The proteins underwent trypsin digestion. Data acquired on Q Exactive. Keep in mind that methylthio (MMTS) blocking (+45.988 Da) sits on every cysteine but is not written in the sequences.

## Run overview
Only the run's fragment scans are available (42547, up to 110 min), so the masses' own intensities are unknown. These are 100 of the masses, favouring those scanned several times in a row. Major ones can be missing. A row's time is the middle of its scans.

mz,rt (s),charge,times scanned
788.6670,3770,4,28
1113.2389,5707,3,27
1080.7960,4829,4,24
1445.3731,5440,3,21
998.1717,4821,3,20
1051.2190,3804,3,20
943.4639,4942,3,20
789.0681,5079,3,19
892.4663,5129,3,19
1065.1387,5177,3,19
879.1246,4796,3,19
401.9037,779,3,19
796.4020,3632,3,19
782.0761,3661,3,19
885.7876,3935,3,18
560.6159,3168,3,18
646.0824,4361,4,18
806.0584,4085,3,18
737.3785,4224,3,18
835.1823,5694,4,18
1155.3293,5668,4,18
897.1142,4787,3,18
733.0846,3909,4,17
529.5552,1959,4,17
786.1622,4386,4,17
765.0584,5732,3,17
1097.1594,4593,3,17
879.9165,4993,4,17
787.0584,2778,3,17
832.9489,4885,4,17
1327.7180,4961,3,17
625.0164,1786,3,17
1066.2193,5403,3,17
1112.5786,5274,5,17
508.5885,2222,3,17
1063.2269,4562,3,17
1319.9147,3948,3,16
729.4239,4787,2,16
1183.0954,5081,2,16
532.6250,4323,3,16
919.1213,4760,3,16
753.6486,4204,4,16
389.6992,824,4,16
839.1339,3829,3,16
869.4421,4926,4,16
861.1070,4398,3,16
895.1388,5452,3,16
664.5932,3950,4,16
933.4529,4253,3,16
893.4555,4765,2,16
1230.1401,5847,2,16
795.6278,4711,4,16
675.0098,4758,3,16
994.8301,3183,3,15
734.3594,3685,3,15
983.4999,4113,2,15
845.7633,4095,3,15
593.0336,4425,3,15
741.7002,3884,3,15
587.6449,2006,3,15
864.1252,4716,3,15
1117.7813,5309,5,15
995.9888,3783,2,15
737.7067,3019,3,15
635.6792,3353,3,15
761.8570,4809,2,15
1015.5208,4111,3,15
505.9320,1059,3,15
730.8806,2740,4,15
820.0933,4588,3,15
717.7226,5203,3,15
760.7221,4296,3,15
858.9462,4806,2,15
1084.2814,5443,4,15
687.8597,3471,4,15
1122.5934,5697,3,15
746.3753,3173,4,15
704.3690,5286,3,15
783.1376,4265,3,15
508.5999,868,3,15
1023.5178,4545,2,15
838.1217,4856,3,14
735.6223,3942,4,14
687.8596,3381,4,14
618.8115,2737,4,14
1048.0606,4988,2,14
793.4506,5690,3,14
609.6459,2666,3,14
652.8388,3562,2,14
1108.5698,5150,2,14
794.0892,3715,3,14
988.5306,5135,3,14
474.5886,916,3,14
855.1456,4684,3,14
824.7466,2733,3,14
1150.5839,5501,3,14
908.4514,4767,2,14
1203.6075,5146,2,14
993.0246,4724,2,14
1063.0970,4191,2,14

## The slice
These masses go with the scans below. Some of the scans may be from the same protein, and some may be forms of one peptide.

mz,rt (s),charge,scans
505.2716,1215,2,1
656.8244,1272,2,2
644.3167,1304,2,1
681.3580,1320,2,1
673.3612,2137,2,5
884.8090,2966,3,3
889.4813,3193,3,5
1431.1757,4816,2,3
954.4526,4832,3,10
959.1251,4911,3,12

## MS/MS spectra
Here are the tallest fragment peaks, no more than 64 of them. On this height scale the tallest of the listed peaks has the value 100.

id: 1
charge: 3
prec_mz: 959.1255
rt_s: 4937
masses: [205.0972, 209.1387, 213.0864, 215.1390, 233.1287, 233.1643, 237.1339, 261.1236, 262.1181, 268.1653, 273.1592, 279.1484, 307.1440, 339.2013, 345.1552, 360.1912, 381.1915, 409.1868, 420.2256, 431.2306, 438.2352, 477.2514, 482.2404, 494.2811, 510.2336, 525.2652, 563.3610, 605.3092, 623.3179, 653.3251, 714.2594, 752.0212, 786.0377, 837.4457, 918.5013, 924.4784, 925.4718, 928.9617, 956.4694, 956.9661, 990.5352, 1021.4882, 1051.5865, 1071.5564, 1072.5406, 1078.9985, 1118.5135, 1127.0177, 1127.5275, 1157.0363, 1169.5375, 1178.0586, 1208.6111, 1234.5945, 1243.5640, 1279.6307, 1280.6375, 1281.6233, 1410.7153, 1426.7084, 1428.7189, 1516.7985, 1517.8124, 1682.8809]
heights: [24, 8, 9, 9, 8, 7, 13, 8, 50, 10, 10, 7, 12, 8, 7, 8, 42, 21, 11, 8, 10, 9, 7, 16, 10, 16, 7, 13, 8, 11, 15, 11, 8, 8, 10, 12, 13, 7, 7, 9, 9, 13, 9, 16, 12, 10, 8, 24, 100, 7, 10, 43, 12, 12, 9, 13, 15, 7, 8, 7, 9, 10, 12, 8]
Peak identities: 438.24 (y4), 525.27 (y5), 653.33 (y6), 837.45 (y8), 924.48 (y9), 1071.56 (y10), 1208.61 (y11), 1279.63 (y12), 1426.71 (y13), 956.47 (y18²⁺), 1127.02 (y21²⁺), 205.10 (b2), 262.12 (b3), 409.19 (b4), 623.32 (b6), 420.23 (y4-H2O), 1118.51 (y21-NH3²⁺), 605.31 (b6-H2O), 381.19 (a4), 956.97 (y18²⁺+i), 1280.64 (y12+i)
First choice: GFGFITPDEGGE[+14.0157]DLFAHFSAIQSSGFK - 0.55; or GFGFITPDEGGED[+14.0157]LFAHFSAIQSSGFK - 0.20; or GFGFITPDE[+14.0157]GGEDLFAHFSAIQSSGFK - 0.05; or other - 0.20
The fragments leave the site open.

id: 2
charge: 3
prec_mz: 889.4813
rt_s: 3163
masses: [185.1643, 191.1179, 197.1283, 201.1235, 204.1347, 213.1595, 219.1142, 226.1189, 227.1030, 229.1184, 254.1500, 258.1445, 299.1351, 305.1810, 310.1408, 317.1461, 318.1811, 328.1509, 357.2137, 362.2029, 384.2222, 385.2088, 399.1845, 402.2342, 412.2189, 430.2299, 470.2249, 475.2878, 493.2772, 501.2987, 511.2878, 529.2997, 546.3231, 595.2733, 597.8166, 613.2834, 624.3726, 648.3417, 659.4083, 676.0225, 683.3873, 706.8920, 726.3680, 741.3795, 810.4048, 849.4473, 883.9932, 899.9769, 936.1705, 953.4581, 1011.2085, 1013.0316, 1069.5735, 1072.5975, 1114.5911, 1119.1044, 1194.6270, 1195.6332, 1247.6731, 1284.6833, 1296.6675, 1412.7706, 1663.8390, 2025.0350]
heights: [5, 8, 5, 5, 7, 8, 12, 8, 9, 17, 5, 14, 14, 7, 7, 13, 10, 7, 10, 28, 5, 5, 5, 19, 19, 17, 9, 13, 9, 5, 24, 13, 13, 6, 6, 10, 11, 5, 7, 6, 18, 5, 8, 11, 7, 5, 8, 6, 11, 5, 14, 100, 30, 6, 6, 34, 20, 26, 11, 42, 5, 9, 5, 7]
Peak identities: 204.13 (y2), 305.18 (y3), 362.20 (y4), 475.29 (y5), 546.32 (y6), 659.41 (y7), 1072.60 (y11), 1284.68 (y13), 1412.77 (y14), 706.89 (y14²⁺), 849.45 (y17²⁺), 899.98 (y18²⁺), 2025.04 (y20), 1013.03 (y20²⁺), 1069.57 (y21²⁺), 1119.10 (y22²⁺), 1247.67 (y25²⁺), 317.15 (b4), 430.23 (b5), 529.30 (b6), 1195.63 (y24-NH3²⁺), 299.14 (b4-H2O), 412.22 (b5-H2O), 511.29 (b6-H2O), 624.37 (b7-H2O), 402.23 (a5), 185.16 (internal IV-CO), 201.12 (internal EV-CO), 213.16 (internal IV), 227.10 (internal PE), 229.12 (internal EV), 258.14 (internal SGI), 310.14 (internal PET-H2O), 328.15 (internal PET), 357.21 (internal SGIV), 399.18 (internal PETA), 470.22 (internal PETAA), 613.28 (internal PETAAE[+14.0157])
First choice: TASGIVLPETAAE[+14.0157]KPDQGEVLAIGTGK - 0.80; or other - 0.20

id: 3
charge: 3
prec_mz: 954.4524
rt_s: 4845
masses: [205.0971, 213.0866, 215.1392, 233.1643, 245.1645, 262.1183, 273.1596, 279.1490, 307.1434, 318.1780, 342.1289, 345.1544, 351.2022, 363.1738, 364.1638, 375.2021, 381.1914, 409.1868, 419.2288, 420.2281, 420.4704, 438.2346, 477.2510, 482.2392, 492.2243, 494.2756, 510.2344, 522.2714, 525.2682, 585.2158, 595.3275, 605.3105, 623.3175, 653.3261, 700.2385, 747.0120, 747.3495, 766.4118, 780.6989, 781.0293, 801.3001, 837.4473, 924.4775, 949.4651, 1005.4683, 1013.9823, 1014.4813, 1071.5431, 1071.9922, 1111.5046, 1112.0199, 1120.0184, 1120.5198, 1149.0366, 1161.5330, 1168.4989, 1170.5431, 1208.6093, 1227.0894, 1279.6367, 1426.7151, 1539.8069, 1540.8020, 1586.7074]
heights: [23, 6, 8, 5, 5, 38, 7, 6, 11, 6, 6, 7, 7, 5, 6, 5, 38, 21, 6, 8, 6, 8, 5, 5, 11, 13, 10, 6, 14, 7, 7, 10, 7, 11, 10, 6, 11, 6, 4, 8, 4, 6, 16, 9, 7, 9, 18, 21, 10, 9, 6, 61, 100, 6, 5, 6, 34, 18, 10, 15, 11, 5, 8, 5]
Peak identities: 351.20 (y3), 438.23 (y4), 525.27 (y5), 653.33 (y6), 766.41 (y7), 837.45 (y8), 419.23 (y8²⁺), 924.48 (y9), 1071.54 (y10), 1208.61 (y11), 1279.64 (y12), 1426.72 (y13), 1539.81 (y14), 949.47 (y18²⁺), 1013.98 (y19²⁺), 1120.02 (y21²⁺), 1170.54 (y22²⁺), 1227.09 (y23²⁺), 205.10 (b2), 262.12 (b3), 409.19 (b4), 522.27 (b5), 623.32 (b6), 420.23 (y4-H2O), 1005.47 (y19-NH3²⁺), 1111.50 (y21-NH3²⁺), 1161.53 (y22-H2O²⁺), 605.31 (b6-H2O), 381.19 (a4), 494.28 (a5), 595.33 (a6), 213.09 (internal PD), 215.14 (internal IT), 342.13 (internal PDE), 585.22 (internal PDEGGE), 1014.48 (y19²⁺+i), 1120.52 (y21²⁺+i), 1540.80 (y14+i)
First choice: GFGFITPDEGGEDLFAHFSAIQSSGFK - 0.99

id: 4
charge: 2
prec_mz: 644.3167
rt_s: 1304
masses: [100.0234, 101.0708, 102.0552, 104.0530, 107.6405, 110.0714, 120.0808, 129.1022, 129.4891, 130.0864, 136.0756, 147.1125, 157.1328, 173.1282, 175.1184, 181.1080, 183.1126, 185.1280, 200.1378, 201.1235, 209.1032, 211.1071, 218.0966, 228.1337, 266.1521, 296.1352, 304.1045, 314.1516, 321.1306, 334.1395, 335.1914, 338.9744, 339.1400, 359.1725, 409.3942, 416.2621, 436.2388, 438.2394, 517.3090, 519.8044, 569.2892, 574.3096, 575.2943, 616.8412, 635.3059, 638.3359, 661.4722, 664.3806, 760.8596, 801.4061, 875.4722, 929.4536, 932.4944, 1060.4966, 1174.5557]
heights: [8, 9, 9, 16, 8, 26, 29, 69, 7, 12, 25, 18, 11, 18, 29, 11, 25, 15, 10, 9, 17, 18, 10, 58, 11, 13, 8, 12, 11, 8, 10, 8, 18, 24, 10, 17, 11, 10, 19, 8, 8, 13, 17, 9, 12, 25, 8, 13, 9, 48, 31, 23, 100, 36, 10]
Peak identities: 147.11 (y1), 335.19 (y3), 436.24 (y4), 638.34 (y6), 801.41 (y7), 929.45 (y8), 1060.50 (y9), 228.13 (b2), 359.17 (b3), 129.10 (y1-H2O), 130.09 (y1-NH3), 211.11 (b2-NH3), 200.14 (a2), 635.31 (precursor-H2O²⁺), 101.07 (Q immonium), 104.05 (M immonium), 136.08 (Y immonium)
First choice: INMQYTTTSTK - 0.99

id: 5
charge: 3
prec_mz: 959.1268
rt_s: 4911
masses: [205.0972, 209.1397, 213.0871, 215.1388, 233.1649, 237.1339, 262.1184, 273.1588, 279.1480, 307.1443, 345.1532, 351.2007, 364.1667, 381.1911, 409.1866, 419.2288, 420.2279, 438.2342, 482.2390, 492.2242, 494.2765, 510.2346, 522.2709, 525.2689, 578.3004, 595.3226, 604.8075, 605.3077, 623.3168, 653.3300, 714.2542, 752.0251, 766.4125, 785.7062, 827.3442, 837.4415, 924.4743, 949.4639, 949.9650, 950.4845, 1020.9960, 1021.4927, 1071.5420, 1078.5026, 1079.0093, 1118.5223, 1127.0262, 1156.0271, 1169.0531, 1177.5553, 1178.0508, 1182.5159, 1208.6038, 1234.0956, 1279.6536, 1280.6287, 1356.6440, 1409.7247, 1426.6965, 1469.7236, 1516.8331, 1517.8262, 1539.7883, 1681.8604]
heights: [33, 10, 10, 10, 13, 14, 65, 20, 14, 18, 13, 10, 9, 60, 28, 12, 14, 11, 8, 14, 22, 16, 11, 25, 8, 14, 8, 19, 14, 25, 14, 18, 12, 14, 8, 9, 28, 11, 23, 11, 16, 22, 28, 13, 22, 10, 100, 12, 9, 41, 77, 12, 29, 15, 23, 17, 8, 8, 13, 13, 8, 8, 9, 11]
Compared with scan 3, the neutral mass is about 14.02 Da heavier. Recurring here: scan 3's y8²⁺, y9, y10, y11, y12, y13, y14 and y18²⁺. Shifted by that mass, divided by the ion's charge: scan 3's y19²⁺ to 1021.00, y21²⁺ to 1127.03, y22²⁺ to 1177.56, y23²⁺ to 1234.10.
Peak identities: 351.20 (y3), 438.23 (y4), 525.27 (y5), 653.33 (y6), 766.41 (y7), 837.44 (y8), 419.23 (y8²⁺), 924.47 (y9), 1071.54 (y10), 1208.60 (y11), 604.81 (y11²⁺), 1279.65 (y12), 1426.70 (y13), 1539.79 (y14), 949.46 (y18²⁺), 1021.00 (y19²⁺), 1078.50 (y20²⁺), 1127.03 (y21²⁺), 1177.56 (y22²⁺), 1234.10 (y23²⁺), 205.10 (b2), 262.12 (b3), 409.19 (b4), 522.27 (b5), 623.32 (b6), 420.23 (y4-H2O), 1118.52 (y21-NH3²⁺), 1169.05 (y22-NH3²⁺), 605.31 (b6-H2O), 381.19 (a4), 494.28 (a5), 595.32 (a6), 213.09 (internal PD), 215.14 (internal IT), 949.97 (y18²⁺+i), 1021.49 (y19²⁺+i), 1079.01 (y20²⁺+i), 1178.05 (y22²⁺+i)
First choice: GFGFITPDE[+14.0157]GGEDLFAHFSAIQSSGFK - 0.70; or GFGFITPDEGGE[+14.0157]DLFAHFSAIQSSGFK - 0.05; or GFGFITPD[+14.0157]EGGEDLFAHFSAIQSSGFK - 0.05; or other - 0.20
The fragments leave the site open.

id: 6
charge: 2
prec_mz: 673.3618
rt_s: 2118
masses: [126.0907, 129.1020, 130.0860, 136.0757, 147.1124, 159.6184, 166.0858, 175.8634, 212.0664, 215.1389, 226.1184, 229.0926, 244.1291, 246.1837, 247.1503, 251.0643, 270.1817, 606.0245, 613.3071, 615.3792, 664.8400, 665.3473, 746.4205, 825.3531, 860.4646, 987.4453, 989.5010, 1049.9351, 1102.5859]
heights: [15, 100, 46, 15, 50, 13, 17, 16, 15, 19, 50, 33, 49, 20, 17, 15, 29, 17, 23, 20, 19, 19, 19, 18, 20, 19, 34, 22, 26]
Peak identities: 147.11 (y1), 246.18 (y2), 615.38 (y6), 746.42 (y7), 860.46 (y8), 989.50 (y9), 1102.59 (y10), 244.13 (b2), 987.45 (b9), 129.10 (y1-H2O), 130.09 (y1-NH3), 226.12 (b2-H2O), 664.84 (precursor-NH3²⁺), 665.35 (precursor-NH3²⁺+i)
First choice: DKLENMGAQLVK - 0.99

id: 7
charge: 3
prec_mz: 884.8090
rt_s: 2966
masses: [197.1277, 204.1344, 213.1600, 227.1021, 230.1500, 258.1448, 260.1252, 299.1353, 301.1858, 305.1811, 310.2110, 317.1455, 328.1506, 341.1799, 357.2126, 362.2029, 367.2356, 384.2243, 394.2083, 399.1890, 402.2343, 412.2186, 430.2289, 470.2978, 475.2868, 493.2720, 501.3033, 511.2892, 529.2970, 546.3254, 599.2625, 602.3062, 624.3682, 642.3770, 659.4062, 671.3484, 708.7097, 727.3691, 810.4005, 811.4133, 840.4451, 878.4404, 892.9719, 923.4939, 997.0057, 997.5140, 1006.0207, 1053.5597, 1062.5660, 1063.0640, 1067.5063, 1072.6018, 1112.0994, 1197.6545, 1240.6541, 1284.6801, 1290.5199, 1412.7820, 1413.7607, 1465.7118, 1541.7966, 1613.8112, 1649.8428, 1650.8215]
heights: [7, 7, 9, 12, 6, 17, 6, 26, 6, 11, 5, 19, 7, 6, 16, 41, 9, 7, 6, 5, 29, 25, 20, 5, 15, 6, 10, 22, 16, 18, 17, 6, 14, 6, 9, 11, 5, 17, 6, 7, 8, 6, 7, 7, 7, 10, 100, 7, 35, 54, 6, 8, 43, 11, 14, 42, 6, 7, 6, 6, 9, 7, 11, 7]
Peak identities: 204.13 (y2), 305.18 (y3), 362.20 (y4), 475.29 (y5), 546.33 (y6), 659.41 (y7), 1072.60 (y11), 1284.68 (y13), 1412.78 (y14), 892.97 (y18²⁺), 1006.02 (y20²⁺), 1062.57 (y21²⁺), 1112.10 (y22²⁺), 260.13 (b3), 317.15 (b4), 430.23 (b5), 529.30 (b6), 642.38 (b7), 1240.65 (b13), 997.51 (b20²⁺), 997.01 (y20-H2O²⁺), 1053.56 (y21-H2O²⁺), 299.14 (b4-H2O), 412.22 (b5-H2O), 511.29 (b6-H2O), 624.37 (b7-H2O), 402.23 (a5), 501.30 (a6), 213.16 (internal IV), 227.10 (internal PE), 230.15 (internal EK-CO), 258.14 (internal EK), 310.21 (internal VLP), 328.15 (internal PET), 341.18 (internal KPD), 357.21 (internal SGIV), 399.19 (internal PETA), 1063.06 (y21²⁺+i)
First choice: TASGIVLPETAAEKPDQGEVLAIGTGK - 0.99

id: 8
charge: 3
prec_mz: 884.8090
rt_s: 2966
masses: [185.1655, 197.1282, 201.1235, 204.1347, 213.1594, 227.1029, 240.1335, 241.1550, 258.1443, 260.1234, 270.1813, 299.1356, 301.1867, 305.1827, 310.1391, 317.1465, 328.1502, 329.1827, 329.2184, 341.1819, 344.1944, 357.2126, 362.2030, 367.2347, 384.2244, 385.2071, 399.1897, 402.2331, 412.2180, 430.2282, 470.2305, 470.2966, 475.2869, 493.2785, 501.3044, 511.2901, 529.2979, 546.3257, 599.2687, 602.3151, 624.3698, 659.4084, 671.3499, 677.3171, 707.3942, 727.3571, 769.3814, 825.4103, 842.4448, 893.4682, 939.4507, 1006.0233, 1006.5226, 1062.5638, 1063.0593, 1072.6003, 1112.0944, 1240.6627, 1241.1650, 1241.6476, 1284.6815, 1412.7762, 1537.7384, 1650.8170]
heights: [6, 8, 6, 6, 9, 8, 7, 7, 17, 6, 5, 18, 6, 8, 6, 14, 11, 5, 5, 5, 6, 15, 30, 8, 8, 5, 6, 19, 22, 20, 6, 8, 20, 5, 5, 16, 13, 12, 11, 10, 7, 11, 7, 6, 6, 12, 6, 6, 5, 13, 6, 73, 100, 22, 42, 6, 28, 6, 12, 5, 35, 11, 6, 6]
Same precursor as scan 7 and at about the same time. The peaks in common include scan 7's y6, y7, y11, y13, y14, y20²⁺, y21²⁺ and y22²⁺.
Peak identities: 204.13 (y2), 305.18 (y3), 362.20 (y4), 475.29 (y5), 546.33 (y6), 659.41 (y7), 1072.60 (y11), 1284.68 (y13), 1412.78 (y14), 842.44 (y17²⁺), 1006.02 (y20²⁺), 1062.56 (y21²⁺), 1112.09 (y22²⁺), 260.12 (b3), 317.15 (b4), 430.23 (b5), 529.30 (b6), 344.19 (y4-H2O), 299.14 (b4-H2O), 412.22 (b5-H2O), 511.29 (b6-H2O), 624.37 (b7-H2O), 939.45 (b19-NH3²⁺), 402.23 (a5), 501.30 (a6), 185.17 (internal IV-CO), 213.16 (internal IV), 227.10 (internal PE), 240.13 (internal EK-H2O), 258.14 (internal EK), 270.18 (internal GIV), 310.14 (internal PET-H2O), 328.15 (internal PET), 329.18 (internal AEK), 341.18 (internal KPD), 357.21 (internal SGIV), 399.19 (internal PETA), 599.27 (internal PETAAE), 1006.52 (y20²⁺+i), 1063.06 (y21²⁺+i)
First choice: TASGIVLPETAAEKPDQGEVLAIGTGK - 0.99

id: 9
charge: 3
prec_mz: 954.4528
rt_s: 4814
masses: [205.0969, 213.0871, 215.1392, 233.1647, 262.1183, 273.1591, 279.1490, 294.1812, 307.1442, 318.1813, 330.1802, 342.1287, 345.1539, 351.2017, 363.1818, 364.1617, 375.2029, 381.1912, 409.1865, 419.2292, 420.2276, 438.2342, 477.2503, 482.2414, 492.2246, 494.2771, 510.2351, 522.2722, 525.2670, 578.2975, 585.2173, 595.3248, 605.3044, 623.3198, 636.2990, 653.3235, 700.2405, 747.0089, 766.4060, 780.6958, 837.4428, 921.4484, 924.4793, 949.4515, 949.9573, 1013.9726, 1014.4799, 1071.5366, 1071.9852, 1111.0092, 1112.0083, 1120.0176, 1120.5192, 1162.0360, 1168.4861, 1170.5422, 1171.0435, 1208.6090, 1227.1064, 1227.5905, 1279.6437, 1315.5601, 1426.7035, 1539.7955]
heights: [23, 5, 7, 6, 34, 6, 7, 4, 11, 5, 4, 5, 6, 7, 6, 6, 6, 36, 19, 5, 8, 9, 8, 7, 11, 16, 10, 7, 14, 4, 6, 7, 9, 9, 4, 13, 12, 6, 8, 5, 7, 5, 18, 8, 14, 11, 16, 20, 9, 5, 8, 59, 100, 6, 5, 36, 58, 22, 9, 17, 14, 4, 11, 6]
The same precursor as scan 3. Recurring here: that scan's y11, y12, y13, y14, y18²⁺, y19²⁺, y21²⁺ and y22²⁺.
Peak identities: 294.18 (y2), 351.20 (y3), 438.23 (y4), 525.27 (y5), 653.32 (y6), 766.41 (y7), 837.44 (y8), 419.23 (y8²⁺), 924.48 (y9), 1071.54 (y10), 1208.61 (y11), 1279.64 (y12), 1426.70 (y13), 1539.80 (y14), 949.45 (y18²⁺), 1013.97 (y19²⁺), 1120.02 (y21²⁺), 1170.54 (y22²⁺), 205.10 (b2), 262.12 (b3), 409.19 (b4), 522.27 (b5), 623.32 (b6), 420.23 (y4-H2O), 636.30 (y6-NH3), 1111.01 (y21-H2O²⁺), 1162.04 (y22-NH3²⁺), 605.30 (b6-H2O), 381.19 (a4), 494.28 (a5), 595.32 (a6), 213.09 (internal PD), 215.14 (internal IT), 318.18 (internal GFI), 342.13 (internal PDE), 585.22 (internal PDEGGE), 949.96 (y18²⁺+i), 1014.48 (y19²⁺+i), 1120.52 (y21²⁺+i), 1171.04 (y22²⁺+i)
First choice: GFGFITPDEGGEDLFAHFSAIQSSGFK - 0.99

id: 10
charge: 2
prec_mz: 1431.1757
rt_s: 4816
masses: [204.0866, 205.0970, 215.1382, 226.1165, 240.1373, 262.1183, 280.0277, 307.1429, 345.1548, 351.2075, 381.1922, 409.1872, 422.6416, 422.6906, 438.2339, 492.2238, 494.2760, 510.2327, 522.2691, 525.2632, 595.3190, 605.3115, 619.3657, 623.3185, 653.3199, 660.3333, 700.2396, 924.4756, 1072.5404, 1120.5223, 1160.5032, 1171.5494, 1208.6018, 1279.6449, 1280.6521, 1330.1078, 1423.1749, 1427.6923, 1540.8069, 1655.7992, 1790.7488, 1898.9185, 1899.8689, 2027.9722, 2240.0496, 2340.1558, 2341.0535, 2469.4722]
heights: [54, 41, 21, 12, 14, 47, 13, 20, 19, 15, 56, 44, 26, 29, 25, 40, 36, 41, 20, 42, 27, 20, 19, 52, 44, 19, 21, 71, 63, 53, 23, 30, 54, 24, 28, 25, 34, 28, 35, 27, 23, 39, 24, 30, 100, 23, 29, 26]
The same neutral mass as scan 9, in a different charge state and at about the same time. The peaks in common include scan 9's b6, y3, y4, y5, y6, y9, y11 and y12.
Peak identities: 351.21 (y3), 438.23 (y4), 525.26 (y5), 653.32 (y6), 924.48 (y9), 1208.60 (y11), 1279.64 (y12), 205.10 (b2), 262.12 (b3), 409.19 (b4), 522.27 (b5), 623.32 (b6), 605.31 (b6-H2O), 381.19 (a4), 494.28 (a5), 595.32 (a6), 1280.65 (y12+i)
First choice: GFGFITPDEGGEDLFAHFSAIQSSGFK - 0.90

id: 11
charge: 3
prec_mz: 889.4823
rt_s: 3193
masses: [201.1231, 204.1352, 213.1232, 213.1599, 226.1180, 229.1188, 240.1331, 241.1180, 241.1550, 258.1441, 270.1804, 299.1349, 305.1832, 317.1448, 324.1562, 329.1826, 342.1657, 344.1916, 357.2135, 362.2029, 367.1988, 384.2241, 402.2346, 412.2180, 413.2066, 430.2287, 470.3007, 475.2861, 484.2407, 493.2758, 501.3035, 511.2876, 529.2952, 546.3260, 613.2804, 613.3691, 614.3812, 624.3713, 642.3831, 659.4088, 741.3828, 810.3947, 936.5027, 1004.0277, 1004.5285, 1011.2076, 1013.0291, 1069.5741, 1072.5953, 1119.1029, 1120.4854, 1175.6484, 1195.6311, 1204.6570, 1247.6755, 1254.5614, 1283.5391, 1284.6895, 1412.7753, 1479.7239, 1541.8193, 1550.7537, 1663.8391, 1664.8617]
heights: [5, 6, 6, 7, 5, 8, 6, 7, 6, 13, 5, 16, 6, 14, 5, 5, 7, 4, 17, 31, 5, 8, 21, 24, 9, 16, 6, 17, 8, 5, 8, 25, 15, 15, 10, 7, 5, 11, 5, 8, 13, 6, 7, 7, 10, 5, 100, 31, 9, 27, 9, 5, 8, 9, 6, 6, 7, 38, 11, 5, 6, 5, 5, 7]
Against scan 7, the neutral mass is about 14.02 Da heavier. The peaks in common include scan 7's y3, y4, y5, y6, y7, y11, y13 and y14. Moved by the same mass, divided by the ion's charge: scan 7's b20²⁺ to 1004.53, y20²⁺ to 1013.03, y21²⁺ to 1069.57, y22²⁺ to 1119.10.
Peak identities: 204.14 (y2), 305.18 (y3), 362.20 (y4), 475.29 (y5), 546.33 (y6), 659.41 (y7), 1072.60 (y11), 1284.69 (y13), 1412.78 (y14), 1541.82 (y15), 1013.03 (y20²⁺), 1069.57 (y21²⁺), 1119.10 (y22²⁺), 1175.65 (y23²⁺), 1247.68 (y25²⁺), 317.14 (b4), 430.23 (b5), 529.30 (b6), 642.38 (b7), 1004.53 (b20²⁺), 344.19 (y4-H2O), 1004.03 (y20-H2O²⁺), 1195.63 (y24-NH3²⁺), 299.13 (b4-H2O), 412.22 (b5-H2O), 511.29 (b6-H2O), 624.37 (b7-H2O), 402.23 (a5), 501.30 (a6), 201.12 (internal EV-CO), 213.12 (internal PE[+14.0157]-CO), 213.16 (internal IV), 229.12 (internal EV), 240.13 (internal EK-H2O), 241.12 (internal PE[+14.0157]), 258.14 (internal EK), 270.18 (internal GIV), 324.16 (internal PE[+14.0157]T-H2O), 329.18 (internal AEK), 342.17 (internal PE[+14.0157]T), 357.21 (internal SGIV), 413.21 (internal PE[+14.0157]TA), 484.24 (internal PE[+14.0157]TAA), 613.28 (internal PE[+14.0157]TAAE)
First choice: TASGIVLPE[+14.0157]TAAEKPDQGEVLAIGTGK - 0.70; or TASGIVLPETAAE[+14.0157]KPDQGEVLAIGTGK - 0.15; or other - 0.15
The fragments leave the site open.

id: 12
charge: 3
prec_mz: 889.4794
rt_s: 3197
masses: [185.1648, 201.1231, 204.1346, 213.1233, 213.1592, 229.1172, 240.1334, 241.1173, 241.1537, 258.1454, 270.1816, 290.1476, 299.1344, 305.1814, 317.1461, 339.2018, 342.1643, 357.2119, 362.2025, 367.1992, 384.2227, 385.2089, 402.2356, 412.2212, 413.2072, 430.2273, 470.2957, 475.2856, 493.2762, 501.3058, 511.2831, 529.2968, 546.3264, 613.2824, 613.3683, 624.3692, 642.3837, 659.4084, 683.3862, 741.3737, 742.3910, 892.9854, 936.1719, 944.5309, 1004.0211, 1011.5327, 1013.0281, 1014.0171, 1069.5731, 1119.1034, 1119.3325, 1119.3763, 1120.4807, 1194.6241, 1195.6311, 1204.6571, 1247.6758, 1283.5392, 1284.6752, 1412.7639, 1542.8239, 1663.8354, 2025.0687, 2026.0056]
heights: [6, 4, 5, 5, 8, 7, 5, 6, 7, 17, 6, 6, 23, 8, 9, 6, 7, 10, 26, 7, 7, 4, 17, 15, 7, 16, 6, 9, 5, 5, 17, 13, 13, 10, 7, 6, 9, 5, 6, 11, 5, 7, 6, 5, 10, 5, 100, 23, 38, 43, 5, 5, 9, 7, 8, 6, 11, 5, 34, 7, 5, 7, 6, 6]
Against scan 7, this peptide measures about 14.01 Da heavier. Recurring here: scan 7's y3, y4, y5, y6, y7, y13, y14 and y18²⁺. Moved by the same mass, divided by the ion's charge: scan 7's y20²⁺ to 1013.03, y21²⁺ to 1069.57, y22²⁺ to 1119.10.
Peak identities: 204.13 (y2), 305.18 (y3), 362.20 (y4), 475.29 (y5), 546.33 (y6), 659.41 (y7), 944.53 (y10), 1284.68 (y13), 1412.76 (y14), 892.99 (y18²⁺), 2025.07 (y20), 1013.03 (y20²⁺), 1069.57 (y21²⁺), 1119.10 (y22²⁺), 1247.68 (y25²⁺), 317.15 (b4), 430.23 (b5), 529.30 (b6), 642.38 (b7), 1004.02 (y20-H2O²⁺), 1195.63 (y24-NH3²⁺), 299.13 (b4-H2O), 412.22 (b5-H2O), 511.28 (b6-H2O), 624.37 (b7-H2O), 402.24 (a5), 501.31 (a6), 185.16 (internal IV-CO), 201.12 (internal EV-CO), 213.12 (internal PE[+14.0157]-CO), 213.16 (internal IV), 229.12 (internal EV), 240.13 (internal EK-H2O), 241.12 (internal PE[+14.0157]), 258.15 (internal EK), 270.18 (internal GIV), 342.16 (internal PE[+14.0157]T), 357.21 (internal SGIV), 613.28 (internal PE[+14.0157]TAAE)
First choice: TASGIVLPE[+14.0157]TAAEKPDQGEVLAIGTGK - 0.65; or TASGIVLPETAAE[+14.0157]KPDQGEVLAIGTGK - 0.20; or other - 0.15
The fragments leave the site open.

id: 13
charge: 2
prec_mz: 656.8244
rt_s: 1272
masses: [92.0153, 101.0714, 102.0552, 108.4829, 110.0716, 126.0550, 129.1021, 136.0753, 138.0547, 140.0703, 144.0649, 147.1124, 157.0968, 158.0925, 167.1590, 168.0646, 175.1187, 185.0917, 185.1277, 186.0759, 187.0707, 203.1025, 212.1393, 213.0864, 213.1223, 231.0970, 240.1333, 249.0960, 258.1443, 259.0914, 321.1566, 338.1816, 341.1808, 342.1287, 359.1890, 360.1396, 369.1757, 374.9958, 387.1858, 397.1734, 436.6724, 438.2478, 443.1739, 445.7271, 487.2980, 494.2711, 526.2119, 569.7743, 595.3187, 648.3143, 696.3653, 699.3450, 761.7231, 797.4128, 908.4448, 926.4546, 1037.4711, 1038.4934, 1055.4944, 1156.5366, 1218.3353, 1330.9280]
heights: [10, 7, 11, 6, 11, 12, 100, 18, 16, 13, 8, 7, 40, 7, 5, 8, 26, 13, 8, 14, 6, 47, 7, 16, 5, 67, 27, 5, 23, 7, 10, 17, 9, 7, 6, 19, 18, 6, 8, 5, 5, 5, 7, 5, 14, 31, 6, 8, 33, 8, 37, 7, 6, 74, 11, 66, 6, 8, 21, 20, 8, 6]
Peak identities: 175.12 (y1), 338.18 (y2), 494.27 (y4), 595.32 (y5), 696.37 (y6), 797.41 (y7), 926.45 (y8), 1055.49 (y9), 1156.54 (y10), 157.10 (b2), 258.14 (b3), 387.19 (b4), 158.09 (y1-NH3), 321.16 (y2-NH3), 908.44 (y8-H2O), 569.77 (y10-H2O²⁺), 240.13 (b3-H2O), 369.18 (b4-H2O), 129.10 (a2), 359.19 (a4), 648.31 (precursor-NH3²⁺), 185.09 (internal TT-H2O), 203.10 (internal TT), 213.09 (internal TE-H2O), 231.10 (internal TE), 259.09 (internal EE), 342.13 (internal TEE-H2O), 360.14 (internal TEE), 102.06 (E immonium), 136.08 (Y immonium)
First choice: GVTEETTTGVYR - 0.99

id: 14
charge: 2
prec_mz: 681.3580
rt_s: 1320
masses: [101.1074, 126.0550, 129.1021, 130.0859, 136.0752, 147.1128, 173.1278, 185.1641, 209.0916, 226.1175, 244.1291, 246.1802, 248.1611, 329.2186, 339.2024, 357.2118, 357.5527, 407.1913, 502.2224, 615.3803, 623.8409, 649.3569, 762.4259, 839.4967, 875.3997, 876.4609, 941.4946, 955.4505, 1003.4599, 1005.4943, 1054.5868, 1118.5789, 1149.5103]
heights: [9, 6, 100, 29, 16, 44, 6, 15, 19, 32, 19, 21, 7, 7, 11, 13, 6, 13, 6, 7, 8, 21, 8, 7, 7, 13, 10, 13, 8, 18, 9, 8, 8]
Relative to scan 6, the neutral mass is about 15.99 Da heavier. The peaks in common include scan 6's b2, y1, y2 and y6. Shifted by that mass: scan 6's b9 to 1003.46, y7 to 762.43, y8 to 876.46, y9 to 1005.49, y10 to 1118.58.
Peak identities: 147.11 (y1), 246.18 (y2), 615.38 (y6), 762.43 (y7), 876.46 (y8), 1005.49 (y9), 1118.58 (y10), 623.84 (y11²⁺), 244.13 (b2), 357.21 (b3), 875.40 (b8), 1003.46 (b9), 502.22 (b9²⁺), 129.10 (y1-H2O), 130.09 (y1-NH3), 1054.59 (y10-CH4SO), 226.12 (b2-H2O), 339.20 (b3-H2O), 329.22 (a3), 649.36 (precursor-CH4SO²⁺), 101.11 (K immonium)
First choice: DKLENM[+15.9949]GAQLVK - 0.99

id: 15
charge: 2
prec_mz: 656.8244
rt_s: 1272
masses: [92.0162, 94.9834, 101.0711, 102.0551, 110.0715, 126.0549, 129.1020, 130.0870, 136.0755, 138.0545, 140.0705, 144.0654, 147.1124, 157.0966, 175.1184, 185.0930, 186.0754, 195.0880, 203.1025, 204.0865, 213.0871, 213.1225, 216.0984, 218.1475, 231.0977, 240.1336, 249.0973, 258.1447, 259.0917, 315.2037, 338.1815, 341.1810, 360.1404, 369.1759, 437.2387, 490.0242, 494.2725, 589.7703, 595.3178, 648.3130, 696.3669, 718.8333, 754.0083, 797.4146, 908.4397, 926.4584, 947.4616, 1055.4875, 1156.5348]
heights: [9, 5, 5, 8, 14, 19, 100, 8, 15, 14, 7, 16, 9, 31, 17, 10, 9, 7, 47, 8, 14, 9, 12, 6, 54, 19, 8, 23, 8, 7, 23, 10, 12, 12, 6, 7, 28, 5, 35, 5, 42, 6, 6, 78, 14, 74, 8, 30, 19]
The same precursor as scan 13 and at about the same time. Recurring here: that scan's y2, y4, y5, y6, y7, y8, y9 and y10.
Peak identities: 175.12 (y1), 338.18 (y2), 494.27 (y4), 595.32 (y5), 696.37 (y6), 797.41 (y7), 926.46 (y8), 1055.49 (y9), 1156.53 (y10), 157.10 (b2), 258.14 (b3), 908.44 (y8-H2O), 240.13 (b3-H2O), 369.18 (b4-H2O), 129.10 (a2), 648.31 (precursor-NH3²⁺), 185.09 (internal TT-H2O), 203.10 (internal TT), 213.09 (internal TE-H2O), 231.10 (internal TE), 259.09 (internal EE), 360.14 (internal TEE), 102.06 (E immonium), 136.08 (Y immonium)
First choice: GVTEETTTGVYR - 0.99

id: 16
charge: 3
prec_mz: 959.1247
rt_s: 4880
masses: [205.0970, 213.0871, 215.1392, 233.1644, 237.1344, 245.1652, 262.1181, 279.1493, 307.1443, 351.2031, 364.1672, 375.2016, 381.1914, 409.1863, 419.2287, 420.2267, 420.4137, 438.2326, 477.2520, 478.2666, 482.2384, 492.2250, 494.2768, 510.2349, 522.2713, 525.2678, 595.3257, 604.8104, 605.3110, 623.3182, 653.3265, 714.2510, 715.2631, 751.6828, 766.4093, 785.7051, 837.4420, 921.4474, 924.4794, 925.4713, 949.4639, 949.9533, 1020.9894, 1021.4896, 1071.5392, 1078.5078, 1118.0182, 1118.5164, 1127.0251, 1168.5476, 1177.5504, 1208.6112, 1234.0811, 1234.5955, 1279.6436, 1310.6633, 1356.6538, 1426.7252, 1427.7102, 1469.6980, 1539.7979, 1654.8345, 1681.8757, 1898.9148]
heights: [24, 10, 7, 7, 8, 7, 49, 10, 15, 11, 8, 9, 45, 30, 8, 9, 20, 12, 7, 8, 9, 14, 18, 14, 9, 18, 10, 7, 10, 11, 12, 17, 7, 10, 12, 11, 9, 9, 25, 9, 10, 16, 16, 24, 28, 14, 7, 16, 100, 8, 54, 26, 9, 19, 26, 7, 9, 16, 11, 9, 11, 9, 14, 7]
Compared with scan 10, the neutral mass is about 14.02 Da heavier. Shared peaks include that scan's b6, y3, y4, y5, y6, y9, y11 and y12.
Peak identities: 351.20 (y3), 438.23 (y4), 525.27 (y5), 653.33 (y6), 766.41 (y7), 837.44 (y8), 419.23 (y8²⁺), 924.48 (y9), 1071.54 (y10), 1208.61 (y11), 604.81 (y11²⁺), 1279.64 (y12), 1426.73 (y13), 1539.80 (y14), 1654.83 (y15), 949.46 (y18²⁺), 1020.99 (y19²⁺), 1078.51 (y20²⁺), 1127.03 (y21²⁺), 1177.55 (y22²⁺), 1234.08 (y23²⁺), 205.10 (b2), 262.12 (b3), 409.19 (b4), 522.27 (b5), 623.32 (b6), 420.23 (y4-H2O), 375.20 (y7-NH3²⁺), 1118.02 (y21-H2O²⁺), 1118.52 (y21-NH3²⁺), 1168.55 (y22-H2O²⁺), 605.31 (b6-H2O), 381.19 (a4), 494.28 (a5), 595.33 (a6), 213.09 (internal PD), 215.14 (internal IT), 1021.49 (y19²⁺+i)
First choice: GFGFITPDE[+14.0157]GGEDLFAHFSAIQSSGFK - 0.75; or GFGFITPDEGGE[+14.0157]DLFAHFSAIQSSGFK - 0.10; or other - 0.15
The fragments leave the site open.

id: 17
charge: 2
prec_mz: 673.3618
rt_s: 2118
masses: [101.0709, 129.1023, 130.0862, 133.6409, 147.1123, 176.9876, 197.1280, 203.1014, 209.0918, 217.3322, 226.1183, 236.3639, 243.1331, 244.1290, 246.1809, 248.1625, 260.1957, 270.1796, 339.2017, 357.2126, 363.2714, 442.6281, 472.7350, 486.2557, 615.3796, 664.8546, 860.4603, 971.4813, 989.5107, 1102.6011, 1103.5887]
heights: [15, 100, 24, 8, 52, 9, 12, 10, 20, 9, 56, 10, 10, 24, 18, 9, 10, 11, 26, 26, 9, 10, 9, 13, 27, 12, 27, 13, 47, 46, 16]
Same precursor as scan 6 and at about the same time. The peaks in common include that scan's b2, y1, y2, y6, y8, y9 and y10.
Peak identities: 147.11 (y1), 246.18 (y2), 615.38 (y6), 860.46 (y8), 989.51 (y9), 1102.60 (y10), 244.13 (b2), 357.21 (b3), 486.26 (b4), 129.10 (y1-H2O), 130.09 (y1-NH3), 226.12 (b2-H2O), 339.20 (b3-H2O), 664.85 (precursor-NH3²⁺), 243.13 (internal LE), 101.07 (Q immonium)
First choice: DKLENMGAQLVK - 0.99

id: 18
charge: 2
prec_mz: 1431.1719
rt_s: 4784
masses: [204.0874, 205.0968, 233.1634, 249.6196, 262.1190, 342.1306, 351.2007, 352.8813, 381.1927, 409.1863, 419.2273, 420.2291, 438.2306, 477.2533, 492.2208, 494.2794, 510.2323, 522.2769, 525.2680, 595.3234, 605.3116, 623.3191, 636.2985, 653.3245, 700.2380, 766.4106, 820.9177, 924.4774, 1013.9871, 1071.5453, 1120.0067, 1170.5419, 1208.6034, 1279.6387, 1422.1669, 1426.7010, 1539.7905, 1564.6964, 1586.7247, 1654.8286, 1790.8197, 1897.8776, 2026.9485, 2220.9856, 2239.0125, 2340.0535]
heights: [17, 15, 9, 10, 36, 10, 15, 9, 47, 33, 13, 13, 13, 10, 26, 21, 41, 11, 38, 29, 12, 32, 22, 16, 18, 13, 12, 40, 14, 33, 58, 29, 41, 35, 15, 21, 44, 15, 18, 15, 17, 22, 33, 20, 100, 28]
Same neutral mass as scan 3, at another charge. Recurring here: scan 3's y10, y11, y12, y13, y14, y19²⁺, y21²⁺ and y22²⁺.
Peak identities: 351.20 (y3), 438.23 (y4), 525.27 (y5), 653.32 (y6), 766.41 (y7), 924.48 (y9), 1071.55 (y10), 1208.60 (y11), 1279.64 (y12), 1426.70 (y13), 1539.79 (y14), 1654.83 (y15), 1897.88 (y18), 2026.95 (y19), 1013.99 (y19²⁺), 2239.01 (y21), 1120.01 (y21²⁺), 2340.05 (y22), 1170.54 (y22²⁺), 205.10 (b2), 262.12 (b3), 409.19 (b4), 522.28 (b5), 623.32 (b6), 1790.82 (b17), 420.23 (y4-H2O), 636.30 (y6-NH3), 2220.99 (y21-H2O), 605.31 (b6-H2O), 1564.70 (b15-H2O), 381.19 (a4), 494.28 (a5), 595.32 (a6), 1422.17 (precursor-H2O²⁺), 342.13 (internal PDE), 419.23 (internal GFIT)
First choice: GFGFITPDEGGEDLFAHFSAIQSSGFK - 0.99

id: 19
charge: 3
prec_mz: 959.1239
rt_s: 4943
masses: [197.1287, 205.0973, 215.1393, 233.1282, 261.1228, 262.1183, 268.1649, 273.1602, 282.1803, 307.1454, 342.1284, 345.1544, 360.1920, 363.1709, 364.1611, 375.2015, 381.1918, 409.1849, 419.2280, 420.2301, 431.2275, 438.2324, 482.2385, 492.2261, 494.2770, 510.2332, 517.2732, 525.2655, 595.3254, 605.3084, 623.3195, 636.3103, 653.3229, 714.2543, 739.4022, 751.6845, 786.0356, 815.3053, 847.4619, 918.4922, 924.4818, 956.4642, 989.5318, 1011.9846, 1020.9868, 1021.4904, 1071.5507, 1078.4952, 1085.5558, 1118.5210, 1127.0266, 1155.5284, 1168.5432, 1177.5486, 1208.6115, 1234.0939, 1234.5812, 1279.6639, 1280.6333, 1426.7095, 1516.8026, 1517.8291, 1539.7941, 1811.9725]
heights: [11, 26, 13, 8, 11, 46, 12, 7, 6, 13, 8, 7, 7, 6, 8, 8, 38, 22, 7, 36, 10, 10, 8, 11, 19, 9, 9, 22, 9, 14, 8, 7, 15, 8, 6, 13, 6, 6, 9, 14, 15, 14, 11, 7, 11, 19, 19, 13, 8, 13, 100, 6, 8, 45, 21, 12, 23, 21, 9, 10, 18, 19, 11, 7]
Relative to scan 10, this peptide measures about 14.01 Da heavier. Shared peaks include that scan's b3, b4, b6, y4, y5, y6, y9 and y11.
Peak identities: 438.23 (y4), 525.27 (y5), 653.32 (y6), 419.23 (y8²⁺), 924.48 (y9), 1071.55 (y10), 1208.61 (y11), 1426.71 (y13), 1539.79 (y14), 956.46 (y18²⁺), 1020.99 (y19²⁺), 1127.03 (y21²⁺), 1177.55 (y22²⁺), 1234.09 (y23²⁺), 205.10 (b2), 262.12 (b3), 409.18 (b4), 623.32 (b6), 1078.50 (b11), 420.23 (y4-H2O), 1011.98 (y19-H2O²⁺), 1118.52 (y21-NH3²⁺), 1168.54 (y22-H2O²⁺), 605.31 (b6-H2O), 381.19 (a4), 595.33 (a6), 197.13 (internal IT-H2O), 215.14 (internal IT), 342.13 (internal PDE), 1021.49 (y19²⁺+i)
First choice: GFGFITPDEGGE[+14.0157]DLFAHFSAIQSSGFK - 0.50; or GFGFITPDEGGED[+14.0157]LFAHFSAIQSSGFK - 0.20; or GFGFITPDE[+14.0157]GGEDLFAHFSAIQSSGFK - 0.10; or other - 0.20
The fragments leave the site open.

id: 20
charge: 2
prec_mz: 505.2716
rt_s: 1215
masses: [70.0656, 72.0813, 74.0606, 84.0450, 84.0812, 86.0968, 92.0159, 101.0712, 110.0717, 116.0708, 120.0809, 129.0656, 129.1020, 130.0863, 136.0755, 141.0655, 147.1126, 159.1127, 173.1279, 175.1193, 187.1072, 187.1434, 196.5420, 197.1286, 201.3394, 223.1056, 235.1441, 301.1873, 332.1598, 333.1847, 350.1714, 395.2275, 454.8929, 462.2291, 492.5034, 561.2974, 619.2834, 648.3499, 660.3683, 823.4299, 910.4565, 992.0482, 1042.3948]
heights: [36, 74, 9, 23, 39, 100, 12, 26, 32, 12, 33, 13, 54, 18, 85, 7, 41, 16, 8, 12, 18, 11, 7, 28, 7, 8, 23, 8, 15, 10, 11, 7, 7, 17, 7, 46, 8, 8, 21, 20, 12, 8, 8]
Peak identities: 175.12 (y1), 333.18 (y3), 462.23 (y4), 561.30 (y5), 660.37 (y6), 823.43 (y7), 910.46 (y8), 187.11 (b2), 350.17 (b3), 223.11 (y4-NH3²⁺), 332.16 (b3-H2O), 159.11 (a2), 72.08 (V immonium), 84.05 (E-H2O immonium), 136.08 (Y immonium)
First choice: VSYVVESAR - 0.99

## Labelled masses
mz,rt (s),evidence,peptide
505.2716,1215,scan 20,VSYVVESAR
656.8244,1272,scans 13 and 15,GVTEETTTGVYR
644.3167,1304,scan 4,INMQYTTTSTK
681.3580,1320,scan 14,DKLENM[+15.9949]GAQLVK
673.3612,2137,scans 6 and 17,DKLENMGAQLVK
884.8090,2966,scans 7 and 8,TASGIVLPETAAEKPDQGEVLAIGTGK
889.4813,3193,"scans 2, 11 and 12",TASGIVLPETAAE[+14.0157]KPDQGEVLAIGTGK (uncertain)
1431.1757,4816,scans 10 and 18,GFGFITPDEGGEDLFAHFSAIQSSGFK
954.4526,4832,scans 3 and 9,GFGFITPDEGGEDLFAHFSAIQSSGFK
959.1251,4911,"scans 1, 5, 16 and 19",GFGFITPDE[+14.0157]GGEDLFAHFSAIQSSGFK (site uncertain)